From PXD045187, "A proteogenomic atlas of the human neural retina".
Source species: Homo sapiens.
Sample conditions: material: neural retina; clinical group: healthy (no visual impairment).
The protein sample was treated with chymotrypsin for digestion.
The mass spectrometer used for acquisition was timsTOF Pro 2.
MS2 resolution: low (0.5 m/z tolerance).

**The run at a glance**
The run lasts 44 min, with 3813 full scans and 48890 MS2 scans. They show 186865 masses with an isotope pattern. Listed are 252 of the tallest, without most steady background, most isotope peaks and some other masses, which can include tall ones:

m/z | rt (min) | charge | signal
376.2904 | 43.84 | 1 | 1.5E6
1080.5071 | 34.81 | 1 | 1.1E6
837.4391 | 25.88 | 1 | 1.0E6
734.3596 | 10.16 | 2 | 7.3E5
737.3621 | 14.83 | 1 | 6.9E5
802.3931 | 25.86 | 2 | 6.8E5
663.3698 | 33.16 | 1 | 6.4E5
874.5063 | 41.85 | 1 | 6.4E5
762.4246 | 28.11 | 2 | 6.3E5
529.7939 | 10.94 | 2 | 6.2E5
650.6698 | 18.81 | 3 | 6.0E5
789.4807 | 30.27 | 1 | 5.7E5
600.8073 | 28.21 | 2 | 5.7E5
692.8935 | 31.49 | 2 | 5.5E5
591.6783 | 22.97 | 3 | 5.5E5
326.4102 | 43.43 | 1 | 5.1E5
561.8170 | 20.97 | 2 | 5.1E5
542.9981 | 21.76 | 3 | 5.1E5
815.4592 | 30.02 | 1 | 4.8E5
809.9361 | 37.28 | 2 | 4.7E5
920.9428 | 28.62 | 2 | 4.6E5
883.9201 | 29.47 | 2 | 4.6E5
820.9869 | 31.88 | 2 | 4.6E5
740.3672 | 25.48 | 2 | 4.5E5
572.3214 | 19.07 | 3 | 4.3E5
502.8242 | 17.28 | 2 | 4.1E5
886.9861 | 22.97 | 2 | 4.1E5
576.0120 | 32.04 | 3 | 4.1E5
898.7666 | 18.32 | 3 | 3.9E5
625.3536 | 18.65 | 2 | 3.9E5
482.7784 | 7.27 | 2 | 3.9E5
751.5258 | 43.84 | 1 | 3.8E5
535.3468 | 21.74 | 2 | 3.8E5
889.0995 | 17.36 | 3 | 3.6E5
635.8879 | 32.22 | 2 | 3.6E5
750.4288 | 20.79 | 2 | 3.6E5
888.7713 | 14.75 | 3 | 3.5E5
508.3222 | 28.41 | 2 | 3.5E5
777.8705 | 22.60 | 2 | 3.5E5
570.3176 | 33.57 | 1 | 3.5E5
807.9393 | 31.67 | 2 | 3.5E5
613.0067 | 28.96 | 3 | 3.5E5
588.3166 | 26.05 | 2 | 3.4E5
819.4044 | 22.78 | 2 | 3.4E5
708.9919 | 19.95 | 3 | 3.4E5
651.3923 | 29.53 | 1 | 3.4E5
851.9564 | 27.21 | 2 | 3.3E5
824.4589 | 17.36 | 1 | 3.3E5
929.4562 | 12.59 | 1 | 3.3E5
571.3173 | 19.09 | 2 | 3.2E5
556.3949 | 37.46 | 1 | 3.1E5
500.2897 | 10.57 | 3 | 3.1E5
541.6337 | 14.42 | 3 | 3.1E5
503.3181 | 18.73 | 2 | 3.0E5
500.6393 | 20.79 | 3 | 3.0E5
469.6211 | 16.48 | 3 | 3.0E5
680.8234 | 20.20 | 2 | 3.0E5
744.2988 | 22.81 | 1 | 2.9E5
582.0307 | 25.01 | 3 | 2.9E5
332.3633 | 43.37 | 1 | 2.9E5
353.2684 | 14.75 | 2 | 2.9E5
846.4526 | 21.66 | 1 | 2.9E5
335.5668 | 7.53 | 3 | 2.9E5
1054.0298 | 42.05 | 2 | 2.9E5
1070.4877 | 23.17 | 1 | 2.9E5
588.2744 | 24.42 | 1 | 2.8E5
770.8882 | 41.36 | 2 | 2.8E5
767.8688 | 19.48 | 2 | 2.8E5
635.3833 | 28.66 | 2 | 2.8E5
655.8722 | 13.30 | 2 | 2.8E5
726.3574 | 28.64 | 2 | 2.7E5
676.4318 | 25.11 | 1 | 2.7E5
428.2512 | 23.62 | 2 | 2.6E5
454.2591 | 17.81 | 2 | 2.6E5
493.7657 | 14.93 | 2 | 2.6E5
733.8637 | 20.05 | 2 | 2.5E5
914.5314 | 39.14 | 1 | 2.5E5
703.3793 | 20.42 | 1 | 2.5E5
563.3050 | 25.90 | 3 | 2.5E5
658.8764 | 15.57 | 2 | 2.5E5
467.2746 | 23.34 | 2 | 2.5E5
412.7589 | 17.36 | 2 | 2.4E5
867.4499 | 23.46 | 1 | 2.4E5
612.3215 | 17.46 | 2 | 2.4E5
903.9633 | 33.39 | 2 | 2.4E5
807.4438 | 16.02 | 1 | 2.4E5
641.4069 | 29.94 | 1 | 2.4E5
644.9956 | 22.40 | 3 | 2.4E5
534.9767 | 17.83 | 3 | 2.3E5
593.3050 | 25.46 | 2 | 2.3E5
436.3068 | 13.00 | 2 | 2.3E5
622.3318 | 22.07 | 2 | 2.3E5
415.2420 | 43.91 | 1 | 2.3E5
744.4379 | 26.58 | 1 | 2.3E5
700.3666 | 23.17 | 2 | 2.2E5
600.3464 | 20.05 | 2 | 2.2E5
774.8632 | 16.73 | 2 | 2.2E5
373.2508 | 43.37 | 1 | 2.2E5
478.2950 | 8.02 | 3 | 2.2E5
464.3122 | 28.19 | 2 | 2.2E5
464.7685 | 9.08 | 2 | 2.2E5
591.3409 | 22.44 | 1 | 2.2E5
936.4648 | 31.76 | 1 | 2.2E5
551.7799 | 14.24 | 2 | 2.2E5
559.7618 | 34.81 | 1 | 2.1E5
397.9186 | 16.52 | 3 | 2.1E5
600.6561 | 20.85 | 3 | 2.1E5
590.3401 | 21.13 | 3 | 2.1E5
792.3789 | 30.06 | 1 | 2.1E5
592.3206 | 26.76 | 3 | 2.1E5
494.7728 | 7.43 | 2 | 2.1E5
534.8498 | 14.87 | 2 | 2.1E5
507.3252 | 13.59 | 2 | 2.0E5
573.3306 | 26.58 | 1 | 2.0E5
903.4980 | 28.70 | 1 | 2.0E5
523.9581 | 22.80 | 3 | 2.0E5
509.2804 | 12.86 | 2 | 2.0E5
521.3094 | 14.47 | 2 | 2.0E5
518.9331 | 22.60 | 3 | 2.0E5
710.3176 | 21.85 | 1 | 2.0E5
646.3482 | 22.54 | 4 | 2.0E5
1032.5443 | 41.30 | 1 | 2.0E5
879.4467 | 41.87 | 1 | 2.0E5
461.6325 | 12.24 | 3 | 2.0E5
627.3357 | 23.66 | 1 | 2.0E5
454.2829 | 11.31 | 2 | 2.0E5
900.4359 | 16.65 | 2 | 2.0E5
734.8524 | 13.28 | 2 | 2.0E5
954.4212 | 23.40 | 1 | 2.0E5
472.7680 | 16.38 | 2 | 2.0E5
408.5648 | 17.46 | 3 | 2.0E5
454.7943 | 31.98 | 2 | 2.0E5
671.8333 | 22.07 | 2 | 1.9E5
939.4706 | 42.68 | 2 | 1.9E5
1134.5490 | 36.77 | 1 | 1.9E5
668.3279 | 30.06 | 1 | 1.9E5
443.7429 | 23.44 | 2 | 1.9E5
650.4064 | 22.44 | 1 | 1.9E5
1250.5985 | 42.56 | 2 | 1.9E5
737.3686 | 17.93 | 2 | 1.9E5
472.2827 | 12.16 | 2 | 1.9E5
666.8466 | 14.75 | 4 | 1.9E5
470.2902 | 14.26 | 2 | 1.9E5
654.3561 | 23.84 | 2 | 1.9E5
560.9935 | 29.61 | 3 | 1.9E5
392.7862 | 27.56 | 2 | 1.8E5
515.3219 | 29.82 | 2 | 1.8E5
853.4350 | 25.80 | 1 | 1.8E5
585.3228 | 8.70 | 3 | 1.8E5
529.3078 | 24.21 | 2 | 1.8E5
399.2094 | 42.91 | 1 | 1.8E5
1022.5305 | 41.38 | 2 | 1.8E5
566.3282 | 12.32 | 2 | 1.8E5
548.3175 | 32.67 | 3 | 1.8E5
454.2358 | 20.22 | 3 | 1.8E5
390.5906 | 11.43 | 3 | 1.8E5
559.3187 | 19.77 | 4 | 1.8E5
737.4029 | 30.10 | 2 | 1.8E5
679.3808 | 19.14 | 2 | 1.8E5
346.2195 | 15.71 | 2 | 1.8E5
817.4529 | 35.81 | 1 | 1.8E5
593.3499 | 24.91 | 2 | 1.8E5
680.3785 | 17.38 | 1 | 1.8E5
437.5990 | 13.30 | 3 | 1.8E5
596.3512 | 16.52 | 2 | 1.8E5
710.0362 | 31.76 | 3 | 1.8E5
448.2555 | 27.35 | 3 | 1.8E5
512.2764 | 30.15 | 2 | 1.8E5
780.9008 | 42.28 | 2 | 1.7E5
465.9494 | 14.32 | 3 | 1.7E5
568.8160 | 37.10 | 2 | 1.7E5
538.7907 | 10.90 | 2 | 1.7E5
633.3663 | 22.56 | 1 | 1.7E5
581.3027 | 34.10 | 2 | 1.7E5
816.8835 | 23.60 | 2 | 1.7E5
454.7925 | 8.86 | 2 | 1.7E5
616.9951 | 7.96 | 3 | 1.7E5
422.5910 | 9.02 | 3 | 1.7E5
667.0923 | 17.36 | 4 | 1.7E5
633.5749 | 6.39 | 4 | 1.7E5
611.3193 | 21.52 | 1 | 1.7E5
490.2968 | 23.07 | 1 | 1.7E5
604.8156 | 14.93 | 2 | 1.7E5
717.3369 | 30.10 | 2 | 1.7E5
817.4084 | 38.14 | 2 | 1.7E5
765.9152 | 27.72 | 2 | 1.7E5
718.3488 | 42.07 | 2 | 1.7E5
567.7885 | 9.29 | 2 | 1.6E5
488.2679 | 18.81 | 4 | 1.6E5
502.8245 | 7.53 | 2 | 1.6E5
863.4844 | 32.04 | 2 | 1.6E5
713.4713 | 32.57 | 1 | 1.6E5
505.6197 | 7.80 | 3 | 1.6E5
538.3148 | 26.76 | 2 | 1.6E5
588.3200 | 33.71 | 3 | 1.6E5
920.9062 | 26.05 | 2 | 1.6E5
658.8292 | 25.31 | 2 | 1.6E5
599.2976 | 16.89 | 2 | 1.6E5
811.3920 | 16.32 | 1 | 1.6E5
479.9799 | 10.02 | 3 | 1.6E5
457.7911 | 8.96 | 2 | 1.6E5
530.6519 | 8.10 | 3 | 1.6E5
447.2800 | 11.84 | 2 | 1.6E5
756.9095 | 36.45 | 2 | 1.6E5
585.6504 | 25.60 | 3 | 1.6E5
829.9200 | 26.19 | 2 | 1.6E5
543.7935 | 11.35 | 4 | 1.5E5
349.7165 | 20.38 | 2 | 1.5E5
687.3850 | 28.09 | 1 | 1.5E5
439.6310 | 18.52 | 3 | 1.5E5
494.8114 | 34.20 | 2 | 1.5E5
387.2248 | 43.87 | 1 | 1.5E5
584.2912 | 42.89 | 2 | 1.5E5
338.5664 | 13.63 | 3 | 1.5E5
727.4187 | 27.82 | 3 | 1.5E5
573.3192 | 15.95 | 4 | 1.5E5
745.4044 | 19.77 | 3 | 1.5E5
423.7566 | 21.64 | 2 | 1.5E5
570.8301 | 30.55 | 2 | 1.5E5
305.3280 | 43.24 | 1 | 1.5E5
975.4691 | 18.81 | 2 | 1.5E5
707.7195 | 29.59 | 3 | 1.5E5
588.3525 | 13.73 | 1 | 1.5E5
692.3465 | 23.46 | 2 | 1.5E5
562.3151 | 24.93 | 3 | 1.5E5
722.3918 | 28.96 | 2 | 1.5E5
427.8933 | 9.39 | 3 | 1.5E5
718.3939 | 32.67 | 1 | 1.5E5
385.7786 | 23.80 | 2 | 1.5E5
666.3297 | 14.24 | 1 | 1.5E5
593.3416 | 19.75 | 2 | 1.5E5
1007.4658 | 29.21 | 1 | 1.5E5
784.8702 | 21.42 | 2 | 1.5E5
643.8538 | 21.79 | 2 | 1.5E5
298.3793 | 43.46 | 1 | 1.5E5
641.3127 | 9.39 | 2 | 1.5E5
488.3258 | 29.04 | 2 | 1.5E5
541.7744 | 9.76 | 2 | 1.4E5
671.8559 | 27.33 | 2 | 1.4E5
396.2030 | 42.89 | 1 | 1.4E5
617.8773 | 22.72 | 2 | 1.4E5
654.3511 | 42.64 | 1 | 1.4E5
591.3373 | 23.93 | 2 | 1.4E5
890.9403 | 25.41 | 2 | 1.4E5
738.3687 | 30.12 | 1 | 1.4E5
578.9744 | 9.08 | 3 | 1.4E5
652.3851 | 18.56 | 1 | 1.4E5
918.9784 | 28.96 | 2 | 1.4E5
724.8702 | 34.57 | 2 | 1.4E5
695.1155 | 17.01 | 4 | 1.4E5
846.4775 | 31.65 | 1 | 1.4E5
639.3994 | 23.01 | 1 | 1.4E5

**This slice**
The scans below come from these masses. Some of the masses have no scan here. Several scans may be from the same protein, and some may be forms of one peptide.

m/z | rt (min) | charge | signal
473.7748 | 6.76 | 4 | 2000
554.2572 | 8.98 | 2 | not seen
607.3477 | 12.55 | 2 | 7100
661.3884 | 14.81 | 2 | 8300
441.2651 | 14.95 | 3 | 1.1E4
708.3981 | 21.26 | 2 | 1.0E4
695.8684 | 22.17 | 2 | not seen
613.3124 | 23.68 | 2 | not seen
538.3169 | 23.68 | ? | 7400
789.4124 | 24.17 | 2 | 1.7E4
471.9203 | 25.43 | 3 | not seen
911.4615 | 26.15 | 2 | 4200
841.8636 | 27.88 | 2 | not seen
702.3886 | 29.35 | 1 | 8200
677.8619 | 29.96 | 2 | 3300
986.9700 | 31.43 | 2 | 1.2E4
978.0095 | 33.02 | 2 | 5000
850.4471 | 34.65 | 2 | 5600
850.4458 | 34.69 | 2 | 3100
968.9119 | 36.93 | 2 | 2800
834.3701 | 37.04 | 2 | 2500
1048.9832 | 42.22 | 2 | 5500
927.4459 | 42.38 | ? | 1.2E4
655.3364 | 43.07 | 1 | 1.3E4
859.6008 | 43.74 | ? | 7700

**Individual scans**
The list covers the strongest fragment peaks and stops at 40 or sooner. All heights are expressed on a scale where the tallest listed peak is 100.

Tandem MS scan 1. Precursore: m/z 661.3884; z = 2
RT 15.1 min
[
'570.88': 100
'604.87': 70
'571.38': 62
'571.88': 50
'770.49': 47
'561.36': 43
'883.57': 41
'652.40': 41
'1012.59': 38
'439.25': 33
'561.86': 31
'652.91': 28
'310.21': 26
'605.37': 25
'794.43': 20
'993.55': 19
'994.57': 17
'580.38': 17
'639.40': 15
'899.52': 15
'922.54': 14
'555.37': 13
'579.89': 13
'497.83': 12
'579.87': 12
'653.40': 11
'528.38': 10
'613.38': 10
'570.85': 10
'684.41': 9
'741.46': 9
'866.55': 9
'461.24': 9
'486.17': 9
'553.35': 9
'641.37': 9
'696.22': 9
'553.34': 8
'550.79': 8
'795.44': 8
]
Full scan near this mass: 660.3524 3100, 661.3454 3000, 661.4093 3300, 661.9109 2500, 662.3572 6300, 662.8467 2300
Candidate: ISKAKELIEKY (confident, 99%)
Peak assignments: b10++ at 570.88, y10++ at 604.87, b7 at 770.49, y9++ at 561.36, b8 at 883.57, p-H2O++ at 652.40, b9 at 1012.59, y3 at 439.25, y2 at 310.21, y6 at 794.43, y8 at 993.55, b6-H2O at 639.40, y7 at 922.54, b5 at 528.38, b8-NH3 at 866.55, y6 isotope at 795.44

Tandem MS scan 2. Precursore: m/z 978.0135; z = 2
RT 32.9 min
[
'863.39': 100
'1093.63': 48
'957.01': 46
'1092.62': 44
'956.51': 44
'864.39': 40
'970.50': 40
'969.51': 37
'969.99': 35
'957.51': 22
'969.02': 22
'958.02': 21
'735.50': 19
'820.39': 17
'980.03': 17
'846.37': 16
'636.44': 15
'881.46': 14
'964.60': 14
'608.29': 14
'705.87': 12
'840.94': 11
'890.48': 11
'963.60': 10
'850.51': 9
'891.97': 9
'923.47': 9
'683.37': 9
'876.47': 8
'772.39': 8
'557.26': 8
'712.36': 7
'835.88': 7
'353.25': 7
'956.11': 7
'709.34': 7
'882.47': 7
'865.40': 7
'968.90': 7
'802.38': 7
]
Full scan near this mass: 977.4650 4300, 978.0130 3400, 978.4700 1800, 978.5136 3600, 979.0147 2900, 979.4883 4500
Candidate: not identified

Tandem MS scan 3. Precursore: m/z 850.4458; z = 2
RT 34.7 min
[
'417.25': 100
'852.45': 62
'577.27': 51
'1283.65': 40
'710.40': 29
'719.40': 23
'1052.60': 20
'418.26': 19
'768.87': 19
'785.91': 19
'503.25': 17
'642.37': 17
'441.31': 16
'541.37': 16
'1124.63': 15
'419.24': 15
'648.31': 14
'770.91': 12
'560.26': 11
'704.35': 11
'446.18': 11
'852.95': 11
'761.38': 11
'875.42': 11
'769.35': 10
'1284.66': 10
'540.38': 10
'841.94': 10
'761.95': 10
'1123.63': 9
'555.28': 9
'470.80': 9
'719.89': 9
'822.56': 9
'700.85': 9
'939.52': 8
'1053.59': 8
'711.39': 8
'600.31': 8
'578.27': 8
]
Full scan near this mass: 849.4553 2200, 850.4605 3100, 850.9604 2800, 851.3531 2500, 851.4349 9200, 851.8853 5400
Candidate: KQAIVGDINIAC[+57.0215]PGML (confident, 99%)
Peak assignments: y4 at 417.25, y5 at 577.27, b12 at 1283.65, b14++ at 719.40, b10 at 1052.60, y4 isotope at 418.26, b12++ at 642.37, b4 at 441.31, y6 at 648.31, y5-NH3 at 560.26, y7 at 761.38, y8 at 875.42, b12 isotope at 1284.66, b5 at 540.38, b11 at 1123.63, b9 at 939.52, b10 isotope at 1053.59, y5 isotope at 578.27

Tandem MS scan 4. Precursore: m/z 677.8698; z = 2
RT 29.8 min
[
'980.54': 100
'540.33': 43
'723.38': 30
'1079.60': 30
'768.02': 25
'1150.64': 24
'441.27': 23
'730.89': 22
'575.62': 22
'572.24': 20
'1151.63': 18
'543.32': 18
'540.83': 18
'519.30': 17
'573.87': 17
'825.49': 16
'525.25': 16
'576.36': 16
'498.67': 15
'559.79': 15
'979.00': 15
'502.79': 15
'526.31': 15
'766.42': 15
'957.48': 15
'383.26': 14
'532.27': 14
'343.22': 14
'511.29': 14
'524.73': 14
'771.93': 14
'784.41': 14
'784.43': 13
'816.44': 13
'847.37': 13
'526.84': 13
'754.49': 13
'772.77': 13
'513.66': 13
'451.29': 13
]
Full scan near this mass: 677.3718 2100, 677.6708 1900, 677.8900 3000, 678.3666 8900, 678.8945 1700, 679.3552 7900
Candidate: KALSPAESPVVAW (probable, 90%)
Peak assignments: b10 at 980.54, b11++ at 540.33, b11 at 1079.60, b12 at 1150.64, b12 isotope at 1151.63, b8-H2O at 766.42, b4-NH3 at 383.26, b8 at 784.41

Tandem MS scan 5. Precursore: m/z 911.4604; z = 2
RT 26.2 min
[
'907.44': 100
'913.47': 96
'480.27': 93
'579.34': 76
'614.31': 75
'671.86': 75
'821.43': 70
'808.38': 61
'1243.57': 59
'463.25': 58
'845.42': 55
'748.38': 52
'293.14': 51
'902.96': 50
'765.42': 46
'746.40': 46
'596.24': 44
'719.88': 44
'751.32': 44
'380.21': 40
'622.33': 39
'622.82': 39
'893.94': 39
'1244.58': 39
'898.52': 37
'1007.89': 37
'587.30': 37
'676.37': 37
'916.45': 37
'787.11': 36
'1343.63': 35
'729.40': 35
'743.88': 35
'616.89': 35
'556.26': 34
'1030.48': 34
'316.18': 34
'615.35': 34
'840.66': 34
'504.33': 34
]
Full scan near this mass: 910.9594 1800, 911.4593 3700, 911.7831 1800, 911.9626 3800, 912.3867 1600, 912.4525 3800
Candidate: KC[+57.0215]ISEVQANNVVLGQY (probable, 90%)
Peak assignments: y4 at 480.27, y5 at 579.34, b11 at 1243.57, b7 at 845.42, b11 isotope at 1244.58, b8 at 916.45, b9 at 1030.48

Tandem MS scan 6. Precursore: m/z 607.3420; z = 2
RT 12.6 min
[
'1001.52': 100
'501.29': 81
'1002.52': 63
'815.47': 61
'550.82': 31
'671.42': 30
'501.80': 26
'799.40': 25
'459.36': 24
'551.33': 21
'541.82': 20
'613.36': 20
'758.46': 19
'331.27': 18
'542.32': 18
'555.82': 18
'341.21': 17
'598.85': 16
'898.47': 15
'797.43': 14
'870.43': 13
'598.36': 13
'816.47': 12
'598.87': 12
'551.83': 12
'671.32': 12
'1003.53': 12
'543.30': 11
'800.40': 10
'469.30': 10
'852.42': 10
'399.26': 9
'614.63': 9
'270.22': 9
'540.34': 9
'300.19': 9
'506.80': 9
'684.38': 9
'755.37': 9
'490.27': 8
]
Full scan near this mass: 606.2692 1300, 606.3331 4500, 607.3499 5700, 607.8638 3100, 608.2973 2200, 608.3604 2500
Candidate: LVGEGSPDKKAL (confident, 99%)
Peak assignments: y10 at 1001.52, y10++ at 501.29, y10 isotope at 1002.52, y8 at 815.47, y11++ at 550.82, y6 at 671.42, y4 at 459.36, b11++ or y11-H2O++ at 541.82, y7 at 758.46, y3 at 331.27, y8-H2O at 797.43, p-H2O++ at 598.36, y8 isotope at 816.47, b4 at 399.26, b3 at 270.22, b8 at 755.37

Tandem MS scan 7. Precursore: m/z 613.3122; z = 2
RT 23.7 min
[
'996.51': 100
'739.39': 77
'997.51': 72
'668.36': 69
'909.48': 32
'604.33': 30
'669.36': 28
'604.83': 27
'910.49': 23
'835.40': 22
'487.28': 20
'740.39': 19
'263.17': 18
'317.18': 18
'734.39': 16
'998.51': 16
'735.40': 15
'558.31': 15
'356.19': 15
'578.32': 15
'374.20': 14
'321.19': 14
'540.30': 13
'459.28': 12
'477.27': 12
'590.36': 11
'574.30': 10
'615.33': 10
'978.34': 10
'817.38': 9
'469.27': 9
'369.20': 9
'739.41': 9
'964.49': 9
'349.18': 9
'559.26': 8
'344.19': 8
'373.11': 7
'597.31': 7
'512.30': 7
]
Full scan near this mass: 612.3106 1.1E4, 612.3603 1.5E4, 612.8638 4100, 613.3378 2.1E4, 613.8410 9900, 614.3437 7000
Candidate: TQSGIAGGYKPF (confident, 99%)
Peak assignments: y10 at 996.51, y7 at 739.39, y10 isotope at 997.51, y6 at 668.36, y9 at 909.48, p-H2O++ at 604.33, y6 isotope at 669.36, y9 isotope at 910.49, b9 at 835.40, b5 at 487.28, y2 at 263.17, b3 at 317.18, b6 at 558.31, b4-H2O at 356.19, b4 at 374.20, b6-H2O at 540.30, a5 at 459.28, b7 at 615.33, b9-H2O at 817.38, b5-H2O at 469.27, y3-H2O at 373.11, b7-H2O at 597.31

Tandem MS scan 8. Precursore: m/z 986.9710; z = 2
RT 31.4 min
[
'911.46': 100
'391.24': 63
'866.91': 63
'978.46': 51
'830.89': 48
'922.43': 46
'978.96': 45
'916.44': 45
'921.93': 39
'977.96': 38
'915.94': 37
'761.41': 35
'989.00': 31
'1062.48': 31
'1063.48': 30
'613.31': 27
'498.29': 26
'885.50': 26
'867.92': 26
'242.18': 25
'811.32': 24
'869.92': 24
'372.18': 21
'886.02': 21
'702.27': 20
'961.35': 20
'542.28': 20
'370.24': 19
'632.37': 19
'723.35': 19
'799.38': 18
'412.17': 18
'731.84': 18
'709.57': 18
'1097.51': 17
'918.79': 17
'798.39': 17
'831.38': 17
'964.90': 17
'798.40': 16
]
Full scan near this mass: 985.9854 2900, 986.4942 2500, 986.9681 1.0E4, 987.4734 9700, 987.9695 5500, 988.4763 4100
Candidate: AAVAGQDGQIDADELQRCL (confident, 99%)
Peak assignments: b10 at 911.46, y3 at 391.24, p-H2O++ at 978.46, y15++ at 830.89, p-NH3++ at 978.96, y17++ at 915.94, y6 at 761.41, y9 at 1062.48, b7 at 613.31, b6 at 498.29, b3 at 242.18, b17++ at 869.92, b5 at 370.24, y5 at 632.37, b12 at 1097.51, b9 at 798.39

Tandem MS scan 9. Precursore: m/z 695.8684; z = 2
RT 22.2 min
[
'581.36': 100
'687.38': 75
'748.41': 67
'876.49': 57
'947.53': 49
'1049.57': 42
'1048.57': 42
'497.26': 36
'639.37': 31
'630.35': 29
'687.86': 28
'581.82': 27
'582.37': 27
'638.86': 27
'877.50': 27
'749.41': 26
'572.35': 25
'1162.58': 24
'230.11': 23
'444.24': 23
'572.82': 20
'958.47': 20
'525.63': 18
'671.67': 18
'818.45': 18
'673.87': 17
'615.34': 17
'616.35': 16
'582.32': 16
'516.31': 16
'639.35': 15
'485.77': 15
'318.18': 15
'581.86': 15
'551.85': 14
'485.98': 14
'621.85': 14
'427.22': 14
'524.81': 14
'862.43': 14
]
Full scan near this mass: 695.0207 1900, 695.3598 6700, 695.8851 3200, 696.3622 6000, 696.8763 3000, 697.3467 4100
Candidate: NDITAKERFSPL (confident, 99%)
Peak assignments: y10++ at 581.36, y6 at 748.41, y7 at 876.49, y8 at 947.53, y9 at 1048.57, b5-H2O at 497.26, y11++ at 638.86, y7 isotope at 877.50, y6 isotope at 749.41, y10-H2O++ at 572.35, b10 at 1162.58, b2 at 230.11, b4 at 444.24, a6 at 615.34, b4-NH3 at 427.22, y9++ at 524.81

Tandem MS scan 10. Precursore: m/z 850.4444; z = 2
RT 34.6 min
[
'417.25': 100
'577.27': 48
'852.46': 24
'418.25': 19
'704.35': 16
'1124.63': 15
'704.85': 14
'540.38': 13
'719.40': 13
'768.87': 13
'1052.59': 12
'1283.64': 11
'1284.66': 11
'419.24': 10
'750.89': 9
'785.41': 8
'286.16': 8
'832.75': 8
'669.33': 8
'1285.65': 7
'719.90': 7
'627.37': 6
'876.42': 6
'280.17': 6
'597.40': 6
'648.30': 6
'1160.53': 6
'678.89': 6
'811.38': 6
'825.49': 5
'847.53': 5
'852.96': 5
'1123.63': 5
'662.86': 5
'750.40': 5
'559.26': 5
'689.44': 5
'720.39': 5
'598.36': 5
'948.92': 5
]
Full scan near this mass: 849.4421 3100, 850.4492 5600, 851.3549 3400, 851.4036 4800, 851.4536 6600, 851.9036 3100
The same precursor as scan 3 and at about the same time. Shared peaks include scan 3's b5, b10, b11, b12, b14++, y4, y5 and y6.
Candidate: KQAIVGDINIAC[+57.0215]PGML (probable, 90%)
Peak assignments: y4 at 417.25, y5 at 577.27, y4 isotope at 418.25, b5 at 540.38, b14++ at 719.40, b10 at 1052.59, b12 at 1283.64, b12 isotope at 1284.66, b6 at 597.40, y6 at 648.30, y11 at 1160.53, b8 at 825.49, b11 at 1123.63, y5-H2O at 559.26

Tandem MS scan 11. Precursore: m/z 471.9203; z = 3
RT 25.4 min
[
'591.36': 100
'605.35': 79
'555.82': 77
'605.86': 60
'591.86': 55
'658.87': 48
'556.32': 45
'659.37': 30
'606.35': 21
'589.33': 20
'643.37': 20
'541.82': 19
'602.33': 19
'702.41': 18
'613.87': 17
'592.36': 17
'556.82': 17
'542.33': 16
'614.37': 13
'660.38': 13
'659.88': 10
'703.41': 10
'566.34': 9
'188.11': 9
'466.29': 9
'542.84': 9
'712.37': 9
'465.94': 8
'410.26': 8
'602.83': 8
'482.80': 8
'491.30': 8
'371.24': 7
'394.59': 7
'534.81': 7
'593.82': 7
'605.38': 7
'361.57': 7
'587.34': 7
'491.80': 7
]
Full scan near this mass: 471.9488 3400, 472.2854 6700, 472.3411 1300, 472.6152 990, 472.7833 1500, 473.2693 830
Candidate: PLRDETLREVW (confident, 99%)
Peak assignments: b10++ at 605.35, b9++ at 555.82, y10++ at 658.87, y4 at 589.33, y9++ at 602.33, y5 at 702.41, y5 isotope at 703.41, b6 at 712.37, p-H2O+++ at 465.94, b8++ at 491.30

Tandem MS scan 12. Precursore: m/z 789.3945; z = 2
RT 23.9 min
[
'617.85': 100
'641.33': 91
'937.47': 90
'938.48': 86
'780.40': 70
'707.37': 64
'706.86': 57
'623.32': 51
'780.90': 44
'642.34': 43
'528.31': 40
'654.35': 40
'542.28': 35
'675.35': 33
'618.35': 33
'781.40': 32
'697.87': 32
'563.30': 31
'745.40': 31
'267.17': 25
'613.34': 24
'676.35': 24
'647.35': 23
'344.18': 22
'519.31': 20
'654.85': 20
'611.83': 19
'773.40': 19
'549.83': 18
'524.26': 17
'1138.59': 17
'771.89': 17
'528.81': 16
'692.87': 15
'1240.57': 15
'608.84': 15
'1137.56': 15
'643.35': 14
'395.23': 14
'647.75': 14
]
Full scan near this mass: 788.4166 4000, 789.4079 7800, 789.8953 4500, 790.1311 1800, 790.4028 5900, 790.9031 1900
Candidate: LDDPTVPRGSTTATF (confident, 99%)
Peak assignments: y12++ at 617.85, b6 at 641.33, y9 at 937.47, p-H2O++ at 780.40, b14++ at 706.86, b6-H2O at 623.32, b6 isotope at 642.34, b5 at 542.28, y13++ at 675.35, y2 at 267.17, a6 at 613.34, b3 at 344.18, b5-H2O at 524.26, b12 at 1240.57, y12-H2O++ at 608.84, y11 at 1137.56

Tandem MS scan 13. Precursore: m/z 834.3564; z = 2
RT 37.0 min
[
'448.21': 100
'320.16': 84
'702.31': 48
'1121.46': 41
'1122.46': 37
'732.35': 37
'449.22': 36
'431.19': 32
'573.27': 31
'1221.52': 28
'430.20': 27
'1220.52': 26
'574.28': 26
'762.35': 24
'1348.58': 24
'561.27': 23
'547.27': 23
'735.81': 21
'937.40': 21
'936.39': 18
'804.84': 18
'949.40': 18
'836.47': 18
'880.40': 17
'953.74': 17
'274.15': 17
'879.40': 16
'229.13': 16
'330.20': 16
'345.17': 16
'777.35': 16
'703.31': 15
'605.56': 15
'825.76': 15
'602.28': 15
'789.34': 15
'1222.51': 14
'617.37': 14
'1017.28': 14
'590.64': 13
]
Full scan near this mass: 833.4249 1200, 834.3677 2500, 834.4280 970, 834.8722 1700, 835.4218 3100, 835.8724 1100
Candidate: DITNEESFNAVQDW (confident, 99%)
Peak assignments: y3 at 448.21, y2 at 320.16, b6 at 702.31, b10 at 1121.46, b10 isotope at 1122.46, y6 at 732.35, y3 isotope at 449.22, y3-NH3 at 431.19, b5 at 573.27, y3-H2O at 430.20, b11 at 1220.52, b12 at 1348.58, y4 at 547.27, b8 at 936.39, y8-NH3 at 949.40, y7 at 879.40, b2 at 229.13, b3 at 330.20, b6 isotope at 703.31, b7 at 789.34

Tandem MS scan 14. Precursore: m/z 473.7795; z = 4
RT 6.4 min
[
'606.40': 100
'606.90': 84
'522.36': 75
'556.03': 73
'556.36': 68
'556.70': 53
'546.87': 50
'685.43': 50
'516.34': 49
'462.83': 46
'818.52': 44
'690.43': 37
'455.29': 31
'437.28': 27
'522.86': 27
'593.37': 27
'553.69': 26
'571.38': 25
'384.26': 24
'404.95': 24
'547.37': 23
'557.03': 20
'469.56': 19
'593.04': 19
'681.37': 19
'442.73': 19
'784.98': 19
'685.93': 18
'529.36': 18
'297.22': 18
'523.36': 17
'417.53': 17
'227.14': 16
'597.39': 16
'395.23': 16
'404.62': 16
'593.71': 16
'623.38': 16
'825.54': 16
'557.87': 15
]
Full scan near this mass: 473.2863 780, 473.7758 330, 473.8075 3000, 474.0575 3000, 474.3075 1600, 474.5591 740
Candidate: PEPAKSAPAPKKGSKKAVT (probable, 90%)
Peak assignments: y12++ at 606.40, y10++ at 522.36, y17+++ at 556.03, y14++ at 685.43, y8 at 818.52, y7 at 690.43, p-H2O++++ at 469.56, b7 at 681.37, y16++ at 784.98, b2 at 227.14, b4 at 395.23

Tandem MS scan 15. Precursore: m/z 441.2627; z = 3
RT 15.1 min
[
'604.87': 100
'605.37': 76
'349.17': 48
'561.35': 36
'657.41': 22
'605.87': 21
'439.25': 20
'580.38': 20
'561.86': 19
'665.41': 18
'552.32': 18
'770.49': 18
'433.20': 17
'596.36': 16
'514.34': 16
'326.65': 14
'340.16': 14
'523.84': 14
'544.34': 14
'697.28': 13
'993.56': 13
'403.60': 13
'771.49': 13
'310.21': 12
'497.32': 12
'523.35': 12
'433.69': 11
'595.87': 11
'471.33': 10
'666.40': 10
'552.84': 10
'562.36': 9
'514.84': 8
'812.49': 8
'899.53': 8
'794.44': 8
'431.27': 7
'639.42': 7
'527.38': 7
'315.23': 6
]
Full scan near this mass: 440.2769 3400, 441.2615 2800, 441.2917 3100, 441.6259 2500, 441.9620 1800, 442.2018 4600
The same neutral mass as scan 1, in a different charge state and at about the same time. Recurring here: that scan's b7, y2, y3, y6, y8, y9++ and y10++.
Candidate: ISKAKELIEKY (confident, 99%)
Peak assignments: y10++ at 604.87, y9++ at 561.35, b6 at 657.41, y3 at 439.25, y5 at 665.41, y4 at 552.32, b7 at 770.49, y8 at 993.56, y10+++ at 403.60, y2 at 310.21, y8++ at 497.32, y10-H2O++ at 595.87, y5 isotope at 666.40, y6 at 794.44, b6-H2O at 639.42

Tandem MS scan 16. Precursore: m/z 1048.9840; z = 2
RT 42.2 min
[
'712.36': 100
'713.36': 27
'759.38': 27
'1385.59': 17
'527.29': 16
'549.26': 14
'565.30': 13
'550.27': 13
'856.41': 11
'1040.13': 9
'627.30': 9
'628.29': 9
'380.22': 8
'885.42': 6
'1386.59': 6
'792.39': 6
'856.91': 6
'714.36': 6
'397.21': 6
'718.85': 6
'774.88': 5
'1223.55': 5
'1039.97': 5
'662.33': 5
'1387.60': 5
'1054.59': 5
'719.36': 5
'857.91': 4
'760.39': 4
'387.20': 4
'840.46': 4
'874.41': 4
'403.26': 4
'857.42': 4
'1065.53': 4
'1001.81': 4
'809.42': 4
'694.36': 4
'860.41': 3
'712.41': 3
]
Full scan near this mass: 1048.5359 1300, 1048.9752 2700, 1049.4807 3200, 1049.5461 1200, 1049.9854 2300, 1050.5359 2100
Candidate: GGAPGGPAFPGQTQDPLYGYF (probable, 90%)
Peak assignments: b9 at 712.36, y6 at 759.38, y12 at 1385.59, y4 at 549.26, b8 at 565.30, y7-H2O at 856.41, p-H2O++ at 1040.13, y12 isotope at 1386.59, b10-NH3 at 792.39, b6 at 397.21, b14 at 1223.55, y5 at 662.33, y6 isotope at 760.39, y7 at 874.41, b10 at 809.42, b9-H2O at 694.36

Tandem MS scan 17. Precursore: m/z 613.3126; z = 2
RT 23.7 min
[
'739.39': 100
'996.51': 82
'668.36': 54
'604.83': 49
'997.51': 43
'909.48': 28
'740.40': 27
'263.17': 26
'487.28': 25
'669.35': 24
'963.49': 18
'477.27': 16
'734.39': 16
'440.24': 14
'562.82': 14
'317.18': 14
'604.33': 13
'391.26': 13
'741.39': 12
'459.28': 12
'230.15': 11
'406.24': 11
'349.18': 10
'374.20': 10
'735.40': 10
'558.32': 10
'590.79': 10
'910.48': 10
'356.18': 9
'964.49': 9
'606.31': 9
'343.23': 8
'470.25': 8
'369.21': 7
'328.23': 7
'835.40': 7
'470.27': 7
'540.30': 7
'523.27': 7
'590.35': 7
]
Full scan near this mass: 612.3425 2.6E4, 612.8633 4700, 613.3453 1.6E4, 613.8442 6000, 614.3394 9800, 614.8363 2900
The same precursor as scan 7 and at about the same time. The peaks in common include scan 7's b5, b6, b9, y2, y6, y7, y9 and y10.
Candidate: TQSGIAGGYKPF (confident, 99%)
Peak assignments: y7 at 739.39, y10 at 996.51, y6 at 668.36, y10 isotope at 997.51, y9 at 909.48, y7 isotope at 740.40, y2 at 263.17, b5 at 487.28, y6 isotope at 669.35, b10 at 963.49, y11++ at 562.82, b3 at 317.18, p-H2O++ at 604.33, y3 at 391.26, a5 at 459.28, b2 at 230.15, b4 at 374.20, b6 at 558.32, y9 isotope at 910.48, b4-H2O at 356.18, b10 isotope at 964.49, b5-NH3 at 470.25, b9 at 835.40, b6-H2O at 540.30

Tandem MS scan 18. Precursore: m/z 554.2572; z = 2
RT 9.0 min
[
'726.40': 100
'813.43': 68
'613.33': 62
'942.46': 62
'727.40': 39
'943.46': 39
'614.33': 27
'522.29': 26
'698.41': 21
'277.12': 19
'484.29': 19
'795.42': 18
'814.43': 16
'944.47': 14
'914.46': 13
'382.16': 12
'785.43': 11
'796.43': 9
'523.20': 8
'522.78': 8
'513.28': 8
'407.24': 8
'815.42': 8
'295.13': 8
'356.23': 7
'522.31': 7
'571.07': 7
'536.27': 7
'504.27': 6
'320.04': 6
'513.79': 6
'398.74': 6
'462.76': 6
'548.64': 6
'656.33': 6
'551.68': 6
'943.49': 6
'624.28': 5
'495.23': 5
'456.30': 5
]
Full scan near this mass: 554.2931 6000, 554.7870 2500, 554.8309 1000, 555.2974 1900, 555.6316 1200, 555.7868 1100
Candidate: RAQGAEISEM[+15.9949] (confident, 99%)
Peak assignments: b7 at 726.40, b8 at 813.43, b6 at 613.33, b9 at 942.46, b7 isotope at 727.40, b9 isotope at 943.46, b6 isotope at 614.33, a7 at 698.41, y2-H2O at 277.12, b5 at 484.29, b8-H2O at 795.42, b8 isotope at 814.43, a9 at 914.46, y3 at 382.16, a8 at 785.43, b8++ at 407.24, y2 at 295.13, b3 at 356.23, y5 at 624.28, y4 at 495.23, a5 at 456.30

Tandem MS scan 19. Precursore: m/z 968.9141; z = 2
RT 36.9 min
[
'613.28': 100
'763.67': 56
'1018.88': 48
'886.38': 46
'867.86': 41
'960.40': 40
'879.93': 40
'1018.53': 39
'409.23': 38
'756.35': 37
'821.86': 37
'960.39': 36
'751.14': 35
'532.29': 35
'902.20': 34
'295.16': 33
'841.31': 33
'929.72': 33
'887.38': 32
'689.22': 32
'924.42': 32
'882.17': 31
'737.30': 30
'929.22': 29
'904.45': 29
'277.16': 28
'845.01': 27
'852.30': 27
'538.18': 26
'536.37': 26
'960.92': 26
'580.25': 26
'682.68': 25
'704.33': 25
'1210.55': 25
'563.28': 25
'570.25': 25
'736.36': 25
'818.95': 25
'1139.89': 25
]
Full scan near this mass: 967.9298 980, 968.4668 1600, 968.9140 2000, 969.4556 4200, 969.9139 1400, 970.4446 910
Candidate: VSMLDRDMSGTMGFNEF (probable, 90%)
Peak assignments: y5 at 613.28, b16++ at 886.38, y3 at 409.23, b15++ at 821.86, y8 at 902.20, y2 at 295.16, y2-H2O at 277.16

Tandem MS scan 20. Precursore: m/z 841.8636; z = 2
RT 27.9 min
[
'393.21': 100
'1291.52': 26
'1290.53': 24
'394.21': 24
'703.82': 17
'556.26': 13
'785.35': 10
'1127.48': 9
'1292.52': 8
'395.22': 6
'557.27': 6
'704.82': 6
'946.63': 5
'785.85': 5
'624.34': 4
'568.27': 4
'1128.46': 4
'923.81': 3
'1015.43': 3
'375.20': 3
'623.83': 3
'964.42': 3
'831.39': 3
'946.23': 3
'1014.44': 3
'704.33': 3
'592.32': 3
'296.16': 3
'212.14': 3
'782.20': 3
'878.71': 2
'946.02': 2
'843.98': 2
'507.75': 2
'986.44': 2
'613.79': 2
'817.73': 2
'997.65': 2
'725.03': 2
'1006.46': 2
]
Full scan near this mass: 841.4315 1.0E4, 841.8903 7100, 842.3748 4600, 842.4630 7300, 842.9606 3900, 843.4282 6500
Candidate: [+42.0106]-AYPGHPGAGGGYYPGGY (probable, 90%)
Peak assignments: y4 at 393.21, y14-H2O at 1291.52, b13 at 1290.53, y4 isotope at 394.21, y15++ at 703.82, y5 at 556.26, y16++ at 785.35, b12 at 1127.48, y14-H2O isotope at 1292.52, y5 isotope at 557.27, b5 at 568.27, b12 isotope at 1128.46, y4-H2O at 375.20, b11 at 964.42, b7-H2O at 704.33, y3 at 296.16

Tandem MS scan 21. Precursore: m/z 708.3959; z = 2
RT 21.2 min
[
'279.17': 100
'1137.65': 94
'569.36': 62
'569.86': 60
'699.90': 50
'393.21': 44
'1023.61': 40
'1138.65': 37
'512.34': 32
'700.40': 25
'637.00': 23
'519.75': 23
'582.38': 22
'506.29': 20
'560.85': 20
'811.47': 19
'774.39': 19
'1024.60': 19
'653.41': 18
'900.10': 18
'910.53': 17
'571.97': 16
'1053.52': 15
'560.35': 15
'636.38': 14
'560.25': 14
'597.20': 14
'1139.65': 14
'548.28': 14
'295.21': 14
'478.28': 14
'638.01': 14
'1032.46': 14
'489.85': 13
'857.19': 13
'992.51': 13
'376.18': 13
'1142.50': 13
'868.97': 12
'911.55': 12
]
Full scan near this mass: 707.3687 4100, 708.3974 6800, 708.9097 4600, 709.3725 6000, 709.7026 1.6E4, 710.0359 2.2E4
Candidate: KEPKVAASVLNPY (confident, 99%)
Peak assignments: y2 at 279.17, b11 at 1137.65, b11++ at 569.36, y3 at 393.21, b10 at 1023.61, b11 isotope at 1138.65, b10++ at 512.34, b5 at 582.38, y4 at 506.29, b8 at 811.47, b10 isotope at 1024.60, b6 at 653.41, b9 at 910.53, b6-NH3 at 636.38, y3-NH3 at 376.18, b9 isotope at 911.55

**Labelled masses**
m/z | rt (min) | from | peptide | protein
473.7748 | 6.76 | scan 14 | PEPAKSAPAPKKGSKKAVT | -
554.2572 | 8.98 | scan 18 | RAQGAEISEM[+15.9949] | CNGB1
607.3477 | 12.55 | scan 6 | LVGEGSPDKKAL | TULP1
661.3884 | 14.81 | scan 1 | ISKAKELIEKY | ACBD7
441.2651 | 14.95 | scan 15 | ISKAKELIEKY | ACBD7
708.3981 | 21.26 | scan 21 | KEPKVAASVLNPY | ATP5PO
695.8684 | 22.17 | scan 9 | NDITAKERFSPL | ATP5PO
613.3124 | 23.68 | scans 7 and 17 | TQSGIAGGYKPF | SRI
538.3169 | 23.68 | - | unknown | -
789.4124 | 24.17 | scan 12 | LDDPTVPRGSTTATF | G6PD
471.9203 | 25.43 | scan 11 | PLRDETLREVW | TULP1
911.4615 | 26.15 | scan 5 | KC[+57.0215]ISEVQANNVVLGQY | G6PD
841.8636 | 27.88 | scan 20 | [+42.0106]-AYPGHPGAGGGYYPGGY | SRI
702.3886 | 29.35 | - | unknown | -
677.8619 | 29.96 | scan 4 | KALSPAESPVVAW | CNGB1
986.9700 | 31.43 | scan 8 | AAVAGQDGQIDADELQRCL | SRI
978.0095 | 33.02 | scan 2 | unknown | -
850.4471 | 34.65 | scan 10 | KQAIVGDINIAC[+57.0215]PGML | ACBD7
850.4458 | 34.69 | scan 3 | KQAIVGDINIAC[+57.0215]PGML | ACBD7
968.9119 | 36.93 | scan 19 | VSMLDRDMSGTMGFNEF | SRI
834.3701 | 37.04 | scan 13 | DITNEESFNAVQDW | RAB3B (or a close relative)
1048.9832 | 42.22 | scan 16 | GGAPGGPAFPGQTQDPLYGYF | SRI
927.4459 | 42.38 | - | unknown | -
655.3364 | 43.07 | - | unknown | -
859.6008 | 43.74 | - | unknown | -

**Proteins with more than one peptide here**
- Scans 1, 3, 10 and 15: 2 peptides of Acyl-CoA-binding domain-containing protein 7 (ACBD7, Q8N6N7). These scans cover residues 34-49 and 76-86 of its 88 residues.
- Scans 4 and 18: 2 peptides of Cyclic nucleotide-gated channel beta-1 (CNGB1, Q14028). These scans cover residues 86-95 and 526-538 of its 1251 residues.
- Scans 5 and 12: 2 peptides of Glucose-6-phosphate 1-dehydrogenase (G6PD, P11413). These scans cover residues 293-308 and 323-337 of its 515 residues.
- Scans 6 and 11: 2 peptides of Tubby-related protein 1 (TULP1, O00294). These scans cover residues 2-12 and 225-236 of its 542 residues.
- Scans 7, 8, 16, 17, 19 and 20: 5 peptides of Sorcin (SRI, P30626). These scans cover residues 2-70 and 79-95 of its 198 residues.
- Scans 9 and 21: 2 peptides of ATP synthase peripheral stalk subunit OSCP, mitochondrial (ATP5PO, P48047). These scans cover residues 70-82 and 93-104 of its 213 residues.